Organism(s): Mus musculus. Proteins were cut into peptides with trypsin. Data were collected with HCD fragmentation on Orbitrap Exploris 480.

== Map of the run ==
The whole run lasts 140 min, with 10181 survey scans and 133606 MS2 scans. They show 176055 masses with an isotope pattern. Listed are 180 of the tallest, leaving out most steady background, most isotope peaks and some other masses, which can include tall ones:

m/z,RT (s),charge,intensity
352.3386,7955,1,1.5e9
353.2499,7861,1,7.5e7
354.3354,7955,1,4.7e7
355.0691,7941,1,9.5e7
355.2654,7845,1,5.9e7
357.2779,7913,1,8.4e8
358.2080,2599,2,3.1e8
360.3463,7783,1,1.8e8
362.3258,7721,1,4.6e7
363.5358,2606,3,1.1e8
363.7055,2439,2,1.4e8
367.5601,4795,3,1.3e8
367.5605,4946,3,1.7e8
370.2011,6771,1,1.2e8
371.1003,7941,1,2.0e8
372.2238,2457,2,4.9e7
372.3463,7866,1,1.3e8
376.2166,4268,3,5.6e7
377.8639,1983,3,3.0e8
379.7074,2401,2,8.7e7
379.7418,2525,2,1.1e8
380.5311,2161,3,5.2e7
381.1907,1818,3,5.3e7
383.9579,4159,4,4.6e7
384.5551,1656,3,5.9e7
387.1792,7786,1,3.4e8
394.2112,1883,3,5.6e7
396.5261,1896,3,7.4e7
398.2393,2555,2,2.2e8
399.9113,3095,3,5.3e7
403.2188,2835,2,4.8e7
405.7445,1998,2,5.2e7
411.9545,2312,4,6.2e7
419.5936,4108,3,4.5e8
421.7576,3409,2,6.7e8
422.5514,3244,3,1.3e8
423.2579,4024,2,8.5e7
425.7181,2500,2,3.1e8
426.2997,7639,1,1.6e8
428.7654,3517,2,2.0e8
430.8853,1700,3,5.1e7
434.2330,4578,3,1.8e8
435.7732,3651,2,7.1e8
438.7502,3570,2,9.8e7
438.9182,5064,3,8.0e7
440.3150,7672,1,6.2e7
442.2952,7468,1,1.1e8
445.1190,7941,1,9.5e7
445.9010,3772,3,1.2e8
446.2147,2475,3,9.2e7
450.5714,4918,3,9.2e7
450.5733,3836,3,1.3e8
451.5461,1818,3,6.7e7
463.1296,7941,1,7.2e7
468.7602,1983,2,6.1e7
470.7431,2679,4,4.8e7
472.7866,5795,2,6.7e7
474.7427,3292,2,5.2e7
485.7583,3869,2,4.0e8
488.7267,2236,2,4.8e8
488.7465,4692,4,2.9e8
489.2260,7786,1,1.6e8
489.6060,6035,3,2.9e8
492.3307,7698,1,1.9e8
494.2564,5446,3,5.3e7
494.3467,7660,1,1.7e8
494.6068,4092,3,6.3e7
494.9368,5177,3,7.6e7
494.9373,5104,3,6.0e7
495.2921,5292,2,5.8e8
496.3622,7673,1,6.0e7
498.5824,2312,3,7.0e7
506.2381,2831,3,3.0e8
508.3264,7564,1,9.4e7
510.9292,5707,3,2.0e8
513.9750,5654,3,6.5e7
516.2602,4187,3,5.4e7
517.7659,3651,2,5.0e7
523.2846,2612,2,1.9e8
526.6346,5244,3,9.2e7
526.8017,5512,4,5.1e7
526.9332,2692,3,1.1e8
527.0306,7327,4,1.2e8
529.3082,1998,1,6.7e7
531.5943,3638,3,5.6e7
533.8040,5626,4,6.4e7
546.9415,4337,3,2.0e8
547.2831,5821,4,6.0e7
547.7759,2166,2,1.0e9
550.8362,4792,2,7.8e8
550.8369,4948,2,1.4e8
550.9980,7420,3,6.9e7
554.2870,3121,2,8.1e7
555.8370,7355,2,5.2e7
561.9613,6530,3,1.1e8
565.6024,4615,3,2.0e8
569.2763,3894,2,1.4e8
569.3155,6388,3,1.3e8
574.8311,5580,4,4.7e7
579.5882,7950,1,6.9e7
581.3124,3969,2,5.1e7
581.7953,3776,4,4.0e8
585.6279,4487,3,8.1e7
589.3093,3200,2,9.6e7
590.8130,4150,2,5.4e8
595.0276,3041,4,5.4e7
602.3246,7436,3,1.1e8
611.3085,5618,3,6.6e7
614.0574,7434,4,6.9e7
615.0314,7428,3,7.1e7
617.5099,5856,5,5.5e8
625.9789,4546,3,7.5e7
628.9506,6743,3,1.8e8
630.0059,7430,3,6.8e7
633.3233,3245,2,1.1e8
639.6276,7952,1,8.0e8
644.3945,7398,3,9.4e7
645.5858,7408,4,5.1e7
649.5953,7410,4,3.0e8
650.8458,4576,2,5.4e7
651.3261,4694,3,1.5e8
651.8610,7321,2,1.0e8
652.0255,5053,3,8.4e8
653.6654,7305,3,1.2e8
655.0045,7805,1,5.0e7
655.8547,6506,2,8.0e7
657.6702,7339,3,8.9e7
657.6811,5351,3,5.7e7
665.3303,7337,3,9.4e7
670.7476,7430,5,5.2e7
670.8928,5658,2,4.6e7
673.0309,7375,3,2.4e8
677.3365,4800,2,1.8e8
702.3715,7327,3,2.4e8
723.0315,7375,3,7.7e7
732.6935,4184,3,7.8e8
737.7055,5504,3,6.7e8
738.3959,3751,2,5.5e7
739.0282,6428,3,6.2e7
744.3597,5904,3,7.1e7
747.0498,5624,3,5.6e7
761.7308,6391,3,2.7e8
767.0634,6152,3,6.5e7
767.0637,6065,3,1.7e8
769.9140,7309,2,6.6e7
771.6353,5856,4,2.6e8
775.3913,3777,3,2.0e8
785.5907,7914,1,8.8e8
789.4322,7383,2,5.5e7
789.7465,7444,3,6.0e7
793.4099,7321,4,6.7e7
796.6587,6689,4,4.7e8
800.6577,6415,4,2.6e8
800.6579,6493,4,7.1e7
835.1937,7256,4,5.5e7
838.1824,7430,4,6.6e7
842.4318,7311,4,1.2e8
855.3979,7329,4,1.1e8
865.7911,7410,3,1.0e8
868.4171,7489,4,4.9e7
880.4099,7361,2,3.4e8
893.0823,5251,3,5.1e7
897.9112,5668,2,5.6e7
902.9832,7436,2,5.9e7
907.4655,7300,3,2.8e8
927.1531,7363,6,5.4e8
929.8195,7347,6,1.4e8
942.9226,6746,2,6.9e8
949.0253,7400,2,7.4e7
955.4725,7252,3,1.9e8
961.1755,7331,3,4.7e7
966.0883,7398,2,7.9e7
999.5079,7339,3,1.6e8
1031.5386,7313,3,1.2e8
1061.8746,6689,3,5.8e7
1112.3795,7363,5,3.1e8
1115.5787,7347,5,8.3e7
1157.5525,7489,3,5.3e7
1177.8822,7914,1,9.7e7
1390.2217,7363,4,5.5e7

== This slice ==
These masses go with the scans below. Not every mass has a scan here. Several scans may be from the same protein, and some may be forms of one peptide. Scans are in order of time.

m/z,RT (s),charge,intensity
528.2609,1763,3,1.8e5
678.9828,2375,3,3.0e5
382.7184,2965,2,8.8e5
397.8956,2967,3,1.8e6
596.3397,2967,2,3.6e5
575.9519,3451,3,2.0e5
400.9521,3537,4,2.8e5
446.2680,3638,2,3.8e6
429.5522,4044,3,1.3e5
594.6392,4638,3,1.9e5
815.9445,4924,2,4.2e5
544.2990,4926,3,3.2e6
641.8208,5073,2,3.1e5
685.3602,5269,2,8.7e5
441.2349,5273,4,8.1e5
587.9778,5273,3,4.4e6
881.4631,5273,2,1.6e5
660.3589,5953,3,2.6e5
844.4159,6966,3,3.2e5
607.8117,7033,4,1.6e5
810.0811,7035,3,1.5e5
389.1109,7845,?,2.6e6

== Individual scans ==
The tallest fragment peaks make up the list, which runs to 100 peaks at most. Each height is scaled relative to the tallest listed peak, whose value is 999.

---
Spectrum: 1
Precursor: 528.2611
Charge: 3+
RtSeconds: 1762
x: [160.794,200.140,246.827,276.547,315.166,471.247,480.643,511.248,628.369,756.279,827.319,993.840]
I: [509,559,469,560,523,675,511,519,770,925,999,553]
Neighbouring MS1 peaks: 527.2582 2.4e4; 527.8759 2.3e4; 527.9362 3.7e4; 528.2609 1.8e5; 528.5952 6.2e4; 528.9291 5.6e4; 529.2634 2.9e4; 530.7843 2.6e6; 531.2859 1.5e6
Peptide call: SEHEASDAKVPVEGK 0.60; or anything else 0.40
Source protein: Ubiquitin carboxyl-terminal hydrolase 8 (Usp8, Q80U87), if the peptide is right
Ions assigned: [(200.140, "internal-AK"), (315.166, "y3-H2O"), (628.369, "y6"), (756.279, "b7"), (827.319, "b8")]

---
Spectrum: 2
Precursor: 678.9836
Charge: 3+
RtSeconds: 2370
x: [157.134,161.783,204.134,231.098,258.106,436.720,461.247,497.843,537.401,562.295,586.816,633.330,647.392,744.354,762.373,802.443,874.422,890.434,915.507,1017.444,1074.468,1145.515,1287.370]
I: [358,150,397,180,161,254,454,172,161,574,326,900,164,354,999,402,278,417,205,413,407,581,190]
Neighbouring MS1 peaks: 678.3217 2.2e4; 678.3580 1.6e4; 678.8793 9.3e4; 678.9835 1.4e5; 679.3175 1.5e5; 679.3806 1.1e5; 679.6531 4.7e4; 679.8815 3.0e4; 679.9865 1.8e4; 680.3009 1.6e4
Peptide call: TEDRELSADGAQEATGTQR 0.99
Source protein: Ubiquitin carboxyl-terminal hydrolase 8 (Usp8, Q80U87)
Ions assigned: [(231.098, "b2"), (258.106, "internal-QE"), (436.720, "y8-H2O++"), (461.247, "y4"), (562.295, "y5"), (633.330, "y6"), (744.354, "b6"), (762.373, "y7"), (890.434, "y8"), (1017.444, "b9"), (1074.468, "b10"), (1145.515, "b11")]

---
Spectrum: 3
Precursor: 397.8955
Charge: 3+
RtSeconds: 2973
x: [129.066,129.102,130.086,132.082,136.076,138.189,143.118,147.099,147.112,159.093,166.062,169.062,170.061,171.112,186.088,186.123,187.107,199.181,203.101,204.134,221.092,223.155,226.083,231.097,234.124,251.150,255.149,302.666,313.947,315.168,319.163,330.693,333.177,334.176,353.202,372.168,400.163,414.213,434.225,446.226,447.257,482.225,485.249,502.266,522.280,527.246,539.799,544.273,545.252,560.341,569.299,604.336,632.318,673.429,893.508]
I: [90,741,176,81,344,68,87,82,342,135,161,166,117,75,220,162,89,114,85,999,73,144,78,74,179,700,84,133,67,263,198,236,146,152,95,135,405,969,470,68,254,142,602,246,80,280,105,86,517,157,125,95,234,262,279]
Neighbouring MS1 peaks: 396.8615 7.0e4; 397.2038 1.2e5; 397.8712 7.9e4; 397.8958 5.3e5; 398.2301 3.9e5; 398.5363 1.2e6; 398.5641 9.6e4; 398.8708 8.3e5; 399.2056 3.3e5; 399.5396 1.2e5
Peptide call: IGQGYLIKDGK 0.99
Source protein: Large ribosomal subunit protein uL3 (Rpl3, P27659)
Ions assigned: [(129.102, "y1-H2O"), (130.086, "y1-NH3"), (136.076, "imm. Y"), (143.118, "a2"), (147.112, "y1"), (171.112, "b2"), (186.123, "y2-H2O"), (187.107, "y2-NH3"), (204.134, "y2"), (319.163, "y3"), (334.176, "internal-GYL"), (447.257, "y4"), (539.799, "y10++"), (560.341, "y5"), (673.429, "y6"), (893.508, "y8")]

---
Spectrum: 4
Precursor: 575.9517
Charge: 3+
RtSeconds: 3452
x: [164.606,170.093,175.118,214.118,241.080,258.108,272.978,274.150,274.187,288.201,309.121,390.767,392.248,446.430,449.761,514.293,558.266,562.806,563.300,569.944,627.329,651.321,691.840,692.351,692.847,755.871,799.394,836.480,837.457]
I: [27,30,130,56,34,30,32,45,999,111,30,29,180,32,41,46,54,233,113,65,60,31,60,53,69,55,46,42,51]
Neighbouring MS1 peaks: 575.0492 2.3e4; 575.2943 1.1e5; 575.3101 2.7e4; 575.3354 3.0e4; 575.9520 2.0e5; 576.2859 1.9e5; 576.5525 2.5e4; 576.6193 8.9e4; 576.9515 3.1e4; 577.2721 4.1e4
Peptide call: QSQEEPEDLRPEIR 0.99
Source protein: Bcl-2-like protein 11 (Bcl2l11, O54918)
Ions assigned: [(175.118, "y1"), (288.201, "y2"), (392.248, "y6++"), (449.761, "y7++"), (514.293, "y4"), (562.806, "y9++"), (569.944, "precursor-H2O+++"), (627.329, "y10++"), (691.840, "y11++"), (755.871, "y12++"), (799.394, "y13++")]

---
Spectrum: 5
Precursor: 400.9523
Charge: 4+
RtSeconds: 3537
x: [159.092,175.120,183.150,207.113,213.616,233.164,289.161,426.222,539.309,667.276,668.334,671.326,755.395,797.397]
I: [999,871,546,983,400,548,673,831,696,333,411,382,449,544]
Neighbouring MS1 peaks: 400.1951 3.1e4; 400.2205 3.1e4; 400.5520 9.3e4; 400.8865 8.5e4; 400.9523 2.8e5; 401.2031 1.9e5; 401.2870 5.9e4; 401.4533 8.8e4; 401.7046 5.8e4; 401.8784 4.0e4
Peptide call: FIKDNWEELHNR 0.90
Source protein: Puromycin-sensitive aminopeptidase (Npepps, Q11011)
Ions assigned: [(159.092, "imm. W"), (175.120, "y1"), (213.616, "y3++"), (233.164, "a2"), (289.161, "y2"), (426.222, "y3"), (539.309, "y4"), (797.397, "y6")]

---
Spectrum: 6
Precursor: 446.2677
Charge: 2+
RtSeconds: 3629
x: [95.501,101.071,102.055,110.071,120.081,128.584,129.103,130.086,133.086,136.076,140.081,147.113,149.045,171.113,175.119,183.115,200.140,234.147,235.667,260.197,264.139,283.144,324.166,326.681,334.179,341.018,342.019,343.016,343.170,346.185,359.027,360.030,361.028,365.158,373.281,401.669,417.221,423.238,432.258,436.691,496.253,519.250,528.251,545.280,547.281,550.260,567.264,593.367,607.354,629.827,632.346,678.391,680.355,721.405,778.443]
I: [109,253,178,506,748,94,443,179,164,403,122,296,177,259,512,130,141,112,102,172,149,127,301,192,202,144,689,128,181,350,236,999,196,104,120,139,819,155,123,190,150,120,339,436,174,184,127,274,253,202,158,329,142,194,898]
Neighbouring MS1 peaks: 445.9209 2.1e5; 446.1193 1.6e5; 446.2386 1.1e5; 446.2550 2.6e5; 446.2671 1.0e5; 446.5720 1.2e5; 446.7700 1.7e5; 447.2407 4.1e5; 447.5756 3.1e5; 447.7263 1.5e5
Against scan 3, this peptide measures about 300.14 Da lighter. Recurring here: scan 3's b2 and y1. Moved by the same mass: scan 3's y5 to 260.197 (y2 here), y6 to 373.281 (y3 here), y8 to 593.367 (y5 here).
Peptide call: IGQGYLIK 0.90
Source protein: Large ribosomal subunit protein uL3 (Rpl3, P27659)
Ions assigned: [(101.071, "imm. Q"), (129.103, "y1-H2O"), (130.086, "y1-NH3"), (136.076, "imm. Y"), (147.113, "y1"), (171.113, "b2"), (260.197, "y2"), (373.281, "y3"), (519.250, "b5"), (593.367, "y5"), (632.346, "b6"), (778.443, "y7")]

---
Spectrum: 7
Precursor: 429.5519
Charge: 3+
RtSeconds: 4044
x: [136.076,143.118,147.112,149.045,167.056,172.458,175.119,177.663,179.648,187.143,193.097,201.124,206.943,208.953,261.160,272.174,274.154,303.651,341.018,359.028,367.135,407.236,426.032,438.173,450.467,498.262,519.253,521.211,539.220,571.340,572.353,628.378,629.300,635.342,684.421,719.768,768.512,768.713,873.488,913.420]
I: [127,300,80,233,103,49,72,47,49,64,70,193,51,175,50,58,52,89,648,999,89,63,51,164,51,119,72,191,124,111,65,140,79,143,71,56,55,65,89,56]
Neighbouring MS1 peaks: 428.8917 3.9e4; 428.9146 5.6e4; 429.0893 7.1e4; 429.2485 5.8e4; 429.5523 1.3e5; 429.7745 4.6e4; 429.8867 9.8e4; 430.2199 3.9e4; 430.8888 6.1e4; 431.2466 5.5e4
Peptide call: HGDGATLDIM(+15.99)LK 0.99
Source protein: Puromycin-sensitive aminopeptidase (Npepps, Q11011)
Ions assigned: [(147.112, "y1"), (367.135, "b4"), (407.236, "y3"), (438.173, "b5"), (521.211, "b6-H2O"), (539.220, "b6"), (571.340, "y5-CH4SO"), (635.342, "y5")]

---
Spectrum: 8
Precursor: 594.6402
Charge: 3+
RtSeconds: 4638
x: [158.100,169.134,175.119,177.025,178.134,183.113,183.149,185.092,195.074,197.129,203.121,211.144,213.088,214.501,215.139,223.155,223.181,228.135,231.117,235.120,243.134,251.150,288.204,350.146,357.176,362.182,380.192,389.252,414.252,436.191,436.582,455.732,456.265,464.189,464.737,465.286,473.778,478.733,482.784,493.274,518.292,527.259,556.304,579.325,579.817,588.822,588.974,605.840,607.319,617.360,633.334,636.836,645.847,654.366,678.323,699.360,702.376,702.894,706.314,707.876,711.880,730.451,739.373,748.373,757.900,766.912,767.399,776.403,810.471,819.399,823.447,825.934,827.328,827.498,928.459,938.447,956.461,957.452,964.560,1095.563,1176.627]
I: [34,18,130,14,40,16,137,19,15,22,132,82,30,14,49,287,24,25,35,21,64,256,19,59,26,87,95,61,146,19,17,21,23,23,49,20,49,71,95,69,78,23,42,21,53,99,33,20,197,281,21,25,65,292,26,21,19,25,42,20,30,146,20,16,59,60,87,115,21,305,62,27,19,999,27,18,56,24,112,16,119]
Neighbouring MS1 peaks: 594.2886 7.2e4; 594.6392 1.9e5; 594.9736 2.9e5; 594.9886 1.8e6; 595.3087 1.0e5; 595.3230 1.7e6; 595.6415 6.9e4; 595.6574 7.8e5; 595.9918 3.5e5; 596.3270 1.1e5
Peptide call: MVEDPVAEAPRPFPAR 0.99
Source protein: Alpha-L-iduronidase (Idua, P48441)
Ions assigned: [(175.119, "y1"), (203.121, "a2"), (231.117, "b2"), (456.265, "y8++"), (556.304, "y10++"), (605.840, "y11++"), (645.847, "y12-NH3++"), (654.366, "y12++"), (711.880, "y13++"), (767.399, "y14-H2O++"), (776.403, "y14++"), (825.934, "y15++")]
Further peaks fit a co-eluting peptide: HLEINPDHPIVETLR/3 at m/z 594.99, with b2 251.150, y2 288.204, b3 380.192, y3 389.252, b4 493.274, y4 518.292, b5 607.319, y5 617.360, y6 730.451, b7 819.399, y7 827.498, b8 956.461, y8 964.560

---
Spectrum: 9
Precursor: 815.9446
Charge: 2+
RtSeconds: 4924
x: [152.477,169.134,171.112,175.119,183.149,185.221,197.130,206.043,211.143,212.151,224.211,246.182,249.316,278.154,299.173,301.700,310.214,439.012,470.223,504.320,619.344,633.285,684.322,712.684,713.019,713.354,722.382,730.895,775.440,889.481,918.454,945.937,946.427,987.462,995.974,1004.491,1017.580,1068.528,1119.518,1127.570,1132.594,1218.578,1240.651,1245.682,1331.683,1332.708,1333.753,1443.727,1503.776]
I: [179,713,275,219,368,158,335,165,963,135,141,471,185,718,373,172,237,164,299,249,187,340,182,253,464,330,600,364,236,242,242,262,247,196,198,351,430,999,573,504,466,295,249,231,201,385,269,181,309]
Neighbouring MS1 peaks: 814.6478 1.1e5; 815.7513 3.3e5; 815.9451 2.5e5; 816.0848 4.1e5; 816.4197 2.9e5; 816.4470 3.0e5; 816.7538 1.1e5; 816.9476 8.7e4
Peptide call: AVQSLDKNGVDLLMK 0.99
Source protein: Actin-related protein 2/3 complex subunit 5 (Arpc5, Q9CPW4)
Ions assigned: [(171.112, "b2"), (278.154, "y2"), (299.173, "b3"), (504.320, "y4"), (619.344, "y5"), (722.382, "y13-NH3++"), (730.895, "y13++"), (775.440, "y7"), (889.481, "y8"), (1017.580, "y9"), (1127.570, "b11"), (1132.594, "y10"), (1240.651, "b12"), (1245.682, "y11"), (1332.708, "y12"), (1443.727, "y13-NH3")]

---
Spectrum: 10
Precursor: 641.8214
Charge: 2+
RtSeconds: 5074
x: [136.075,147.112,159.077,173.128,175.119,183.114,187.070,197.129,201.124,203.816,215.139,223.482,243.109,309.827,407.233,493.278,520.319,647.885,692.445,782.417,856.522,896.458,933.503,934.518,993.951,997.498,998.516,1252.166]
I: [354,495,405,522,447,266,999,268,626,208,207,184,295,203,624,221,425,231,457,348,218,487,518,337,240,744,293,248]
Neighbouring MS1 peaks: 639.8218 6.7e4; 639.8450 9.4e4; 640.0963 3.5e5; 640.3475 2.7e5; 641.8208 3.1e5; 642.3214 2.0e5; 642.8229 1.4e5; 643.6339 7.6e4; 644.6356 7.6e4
Peptide call: GEVTNDFIM(+15.99)LK 0.99
Source protein: Large ribosomal subunit protein uL3 (Rpl3, P27659)
Ions assigned: [(147.112, "y1"), (159.077, "a2"), (173.128, "internal-VT-CO"), (183.114, "internal-VT-H2O"), (187.070, "b2"), (201.124, "internal-VT"), (407.233, "y3"), (520.319, "y4"), (782.417, "y6"), (896.458, "y7"), (933.503, "y8-CH4SO"), (997.498, "y8")]

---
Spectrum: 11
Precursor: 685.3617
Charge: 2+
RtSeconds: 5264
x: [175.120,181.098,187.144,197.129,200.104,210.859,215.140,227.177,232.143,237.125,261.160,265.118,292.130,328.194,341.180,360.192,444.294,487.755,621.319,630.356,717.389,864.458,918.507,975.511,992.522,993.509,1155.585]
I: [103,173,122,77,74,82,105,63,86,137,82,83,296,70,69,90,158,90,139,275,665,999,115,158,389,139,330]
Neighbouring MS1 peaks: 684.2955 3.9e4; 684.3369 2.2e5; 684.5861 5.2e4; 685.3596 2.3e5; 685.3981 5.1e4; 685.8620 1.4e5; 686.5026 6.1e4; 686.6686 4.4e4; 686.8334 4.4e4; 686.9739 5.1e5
Peptide call: LTYQFSGEVLGR 0.99
Source protein: Spi-1 proto-oncogene (Spi1, A0AAA9WUS1)
Ions assigned: [(175.120, "y1"), (187.144, "a2"), (197.129, "b2-H2O"), (215.140, "b2"), (232.143, "y2"), (237.125, "internal-TY-CO"), (265.118, "internal-TY"), (292.130, "internal-YQ"), (328.194, "y3-NH3"), (360.192, "b3-H2O"), (444.294, "y4"), (487.755, "y9-H2O++"), (630.356, "y6"), (717.389, "y7"), (864.458, "y8"), (992.522, "y9"), (1155.585, "y10")]

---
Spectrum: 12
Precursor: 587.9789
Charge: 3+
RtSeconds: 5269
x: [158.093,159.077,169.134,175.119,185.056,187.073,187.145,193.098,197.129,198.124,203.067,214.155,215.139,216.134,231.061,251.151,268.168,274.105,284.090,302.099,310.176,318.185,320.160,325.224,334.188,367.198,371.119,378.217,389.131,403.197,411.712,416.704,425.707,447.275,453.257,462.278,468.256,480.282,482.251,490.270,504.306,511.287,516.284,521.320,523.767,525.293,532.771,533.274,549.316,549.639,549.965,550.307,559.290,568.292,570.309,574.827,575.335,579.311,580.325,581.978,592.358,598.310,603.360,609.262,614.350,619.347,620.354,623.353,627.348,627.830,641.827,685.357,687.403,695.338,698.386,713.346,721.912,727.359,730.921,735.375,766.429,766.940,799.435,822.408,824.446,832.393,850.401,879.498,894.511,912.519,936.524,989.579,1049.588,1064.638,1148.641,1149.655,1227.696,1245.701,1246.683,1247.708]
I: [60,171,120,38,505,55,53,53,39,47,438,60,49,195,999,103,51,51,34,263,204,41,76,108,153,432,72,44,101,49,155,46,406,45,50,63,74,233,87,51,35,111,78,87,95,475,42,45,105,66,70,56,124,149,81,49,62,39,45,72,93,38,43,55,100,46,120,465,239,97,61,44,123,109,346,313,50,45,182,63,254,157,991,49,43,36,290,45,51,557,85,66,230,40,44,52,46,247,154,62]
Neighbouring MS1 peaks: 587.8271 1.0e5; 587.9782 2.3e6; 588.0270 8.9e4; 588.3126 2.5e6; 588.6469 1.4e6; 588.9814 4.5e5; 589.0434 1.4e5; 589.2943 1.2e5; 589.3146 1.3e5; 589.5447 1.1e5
Peptide call: DDASKPVHLTAFLGYK 0.99
Source protein: Large ribosomal subunit protein uL3 (Rpl3, P27659)
Ions assigned: [(159.077, "internal-AS"), (169.134, "internal-PV-CO"), (187.073, "internal-DA"), (187.145, "internal-LT-CO"), (197.129, "internal-PV"), (198.124, "internal-SK-H2O"), (203.067, "a2"), (215.139, "internal-LT"), (216.134, "internal-SK"), (231.061, "b2"), (251.151, "internal-HL"), (274.105, "a3"), (284.090, "b3-H2O"), (302.099, "b3"), (310.176, "y2"), (320.160, "internal-TAF"), (325.224, "internal-KPV"), (334.188, "internal-PVH"), (367.198, "y3"), (371.119, "b4-H2O"), (389.131, "b4"), (416.704, "b8-H2O++"), (425.707, "b8++"), (447.275, "internal-PVHL"), (480.282, "y4"), (482.251, "b9++"), (516.284, "y9-H2O++"), (523.767, "b10-H2O++"), (525.293, "y9++"), (532.771, "b10++"), (533.274, "b10++ isotope"), (549.639, "y15+++"), (559.290, "b11-H2O++"), (568.292, "b11++"), (574.827, "y10++"), (581.978, "precursor-H2O+++"), (614.350, "y11-H2O++"), (623.353, "y11++"), (627.348, "y5"), (641.827, "b12++"), (687.403, "y12++"), (695.338, "b7-H2O"), (698.386, "y6"), (713.346, "b7"), (721.912, "y13-H2O++"), (730.921, "y13++"), (766.429, "y14++"), (799.435, "y7"), (822.408, "a8"), (832.393, "b8-H2O"), (850.401, "b8"), (894.511, "y8-H2O"), (912.519, "y8"), (1148.641, "y10"), (1227.696, "y11-H2O"), (1245.701, "y11")]

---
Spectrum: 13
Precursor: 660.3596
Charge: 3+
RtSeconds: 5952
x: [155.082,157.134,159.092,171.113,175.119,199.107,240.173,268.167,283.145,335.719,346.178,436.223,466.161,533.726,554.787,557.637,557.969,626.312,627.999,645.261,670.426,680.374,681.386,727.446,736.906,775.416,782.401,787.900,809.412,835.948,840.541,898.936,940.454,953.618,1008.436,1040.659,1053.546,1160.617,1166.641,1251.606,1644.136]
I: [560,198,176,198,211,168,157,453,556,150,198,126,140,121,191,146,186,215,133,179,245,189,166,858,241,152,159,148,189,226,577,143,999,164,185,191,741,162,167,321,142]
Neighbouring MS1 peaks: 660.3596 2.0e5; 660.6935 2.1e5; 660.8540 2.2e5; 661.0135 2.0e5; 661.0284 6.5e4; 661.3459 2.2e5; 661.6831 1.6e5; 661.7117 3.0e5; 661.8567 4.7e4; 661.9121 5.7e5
Peptide call: QQQDYYLSILGPANIKK 0.90
Source protein: Ubiquitin carboxyl-terminal hydrolase 8 (Usp8, Q80U87)
Ions assigned: [(268.167, "internal-LGP"), (283.145, "internal-PAN"), (335.719, "y6++"), (645.261, "b5-H2O"), (670.426, "y6"), (727.446, "y7"), (840.541, "y8"), (953.618, "y9"), (1008.436, "b8-H2O"), (1040.659, "y10")]

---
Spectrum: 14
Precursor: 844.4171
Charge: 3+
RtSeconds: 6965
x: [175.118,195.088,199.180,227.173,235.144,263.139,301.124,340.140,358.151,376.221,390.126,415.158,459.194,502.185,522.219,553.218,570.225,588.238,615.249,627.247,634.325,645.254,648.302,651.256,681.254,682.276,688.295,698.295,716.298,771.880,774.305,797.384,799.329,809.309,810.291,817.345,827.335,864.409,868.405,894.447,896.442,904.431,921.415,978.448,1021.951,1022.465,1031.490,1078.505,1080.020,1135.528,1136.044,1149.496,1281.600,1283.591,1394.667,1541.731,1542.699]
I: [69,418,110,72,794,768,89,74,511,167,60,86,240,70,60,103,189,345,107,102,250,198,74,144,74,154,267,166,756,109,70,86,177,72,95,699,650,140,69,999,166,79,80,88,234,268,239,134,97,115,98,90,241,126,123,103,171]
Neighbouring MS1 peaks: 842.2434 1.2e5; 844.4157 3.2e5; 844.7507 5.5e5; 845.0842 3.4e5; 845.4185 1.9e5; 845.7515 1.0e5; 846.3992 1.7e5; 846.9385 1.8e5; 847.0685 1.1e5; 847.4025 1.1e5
Peptide call: YVLLSNDNAFLSYHPYPFSQR 0.99
Source protein: Alpha-L-iduronidase (Idua, P48441)
Ions assigned: [(175.118, "y1"), (235.144, "a2"), (263.139, "b2"), (376.221, "b3"), (634.325, "y5"), (797.384, "y6"), (894.447, "y7"), (921.415, "y15++"), (978.448, "y16++"), (1021.951, "y17++"), (1031.490, "y8"), (1078.505, "y18++"), (1281.600, "y10"), (1394.667, "y11"), (1541.731, "y12")]

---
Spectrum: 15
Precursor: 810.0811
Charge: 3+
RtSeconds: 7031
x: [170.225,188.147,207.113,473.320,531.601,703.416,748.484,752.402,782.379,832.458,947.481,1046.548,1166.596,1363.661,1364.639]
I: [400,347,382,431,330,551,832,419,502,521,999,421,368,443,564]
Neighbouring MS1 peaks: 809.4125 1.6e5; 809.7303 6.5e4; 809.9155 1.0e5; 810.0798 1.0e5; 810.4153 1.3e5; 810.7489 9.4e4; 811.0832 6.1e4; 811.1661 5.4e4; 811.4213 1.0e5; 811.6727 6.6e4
Peptide call: SFKEFLLSLDDSVDETEAVKR 0.90
Source protein: Serrate RNA effector molecule homolog (Srrt, Q99MR6)
Ions assigned: [(207.113, "a2"), (473.320, "y4"), (703.416, "y6"), (752.402, "b6"), (782.379, "y14++"), (832.458, "y7"), (947.481, "y8"), (1046.548, "y9"), (1363.661, "y12")]

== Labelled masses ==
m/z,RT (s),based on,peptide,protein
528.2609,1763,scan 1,SEHEASDAKVPVEGK (uncertain),"Usp8, if the peptide is right"
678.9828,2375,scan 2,TEDRELSADGAQEATGTQR,Usp8
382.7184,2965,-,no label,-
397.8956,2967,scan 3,IGQGYLIKDGK,Rpl3
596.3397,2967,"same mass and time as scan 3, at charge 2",IGQGYLIKDGK,Rpl3
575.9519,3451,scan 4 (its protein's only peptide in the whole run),QSQEEPEDLRPEIR,Bcl2l11 (rests on one peptide)
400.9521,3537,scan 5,FIKDNWEELHNR,Npepps
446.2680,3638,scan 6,IGQGYLIK,Rpl3
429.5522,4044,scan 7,HGDGATLDIM(+15.99)LK,Npepps
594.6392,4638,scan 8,MVEDPVAEAPRPFPAR,Idua
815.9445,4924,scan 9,AVQSLDKNGVDLLMK,Arpc5
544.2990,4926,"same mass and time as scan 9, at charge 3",AVQSLDKNGVDLLMK,Arpc5
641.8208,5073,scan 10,GEVTNDFIM(+15.99)LK,Rpl3
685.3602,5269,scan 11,LTYQFSGEVLGR,Spi1
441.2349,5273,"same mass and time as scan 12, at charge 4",DDASKPVHLTAFLGYK,Rpl3
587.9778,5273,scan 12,DDASKPVHLTAFLGYK,Rpl3
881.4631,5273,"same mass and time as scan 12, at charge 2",DDASKPVHLTAFLGYK,Rpl3
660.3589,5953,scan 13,QQQDYYLSILGPANIKK,Usp8
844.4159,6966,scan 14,YVLLSNDNAFLSYHPYPFSQR,Idua
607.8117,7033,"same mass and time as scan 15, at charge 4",SFKEFLLSLDDSVDETEAVKR,Srrt
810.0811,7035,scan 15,SFKEFLLSLDDSVDETEAVKR,Srrt
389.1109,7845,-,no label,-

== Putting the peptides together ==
- Scans 2 and 13: 2 peptides of Ubiquitin carboxyl-terminal hydrolase 8 (Usp8, Q80U87). These scans cover residues 81-97 and 529-547 of its 1080 residues. Scan 1 may belong here too.
- Scans 3, 6, 10 and 12: 4 peptides of Large ribosomal subunit protein uL3 (Rpl3, P27659). These scans cover residues 35-50, 287-297 and 324-334 of its 403 residues.
- Scans 5 and 7: 2 peptides of Puromycin-sensitive aminopeptidase (Npepps, Q11011). These scans cover residues 755-766 and 831-842 of its 920 residues.
- Scans 8 and 14: 2 peptides of Alpha-L-iduronidase (Idua, P48441). These scans cover residues 333-353 and 496-511 of its 634 residues.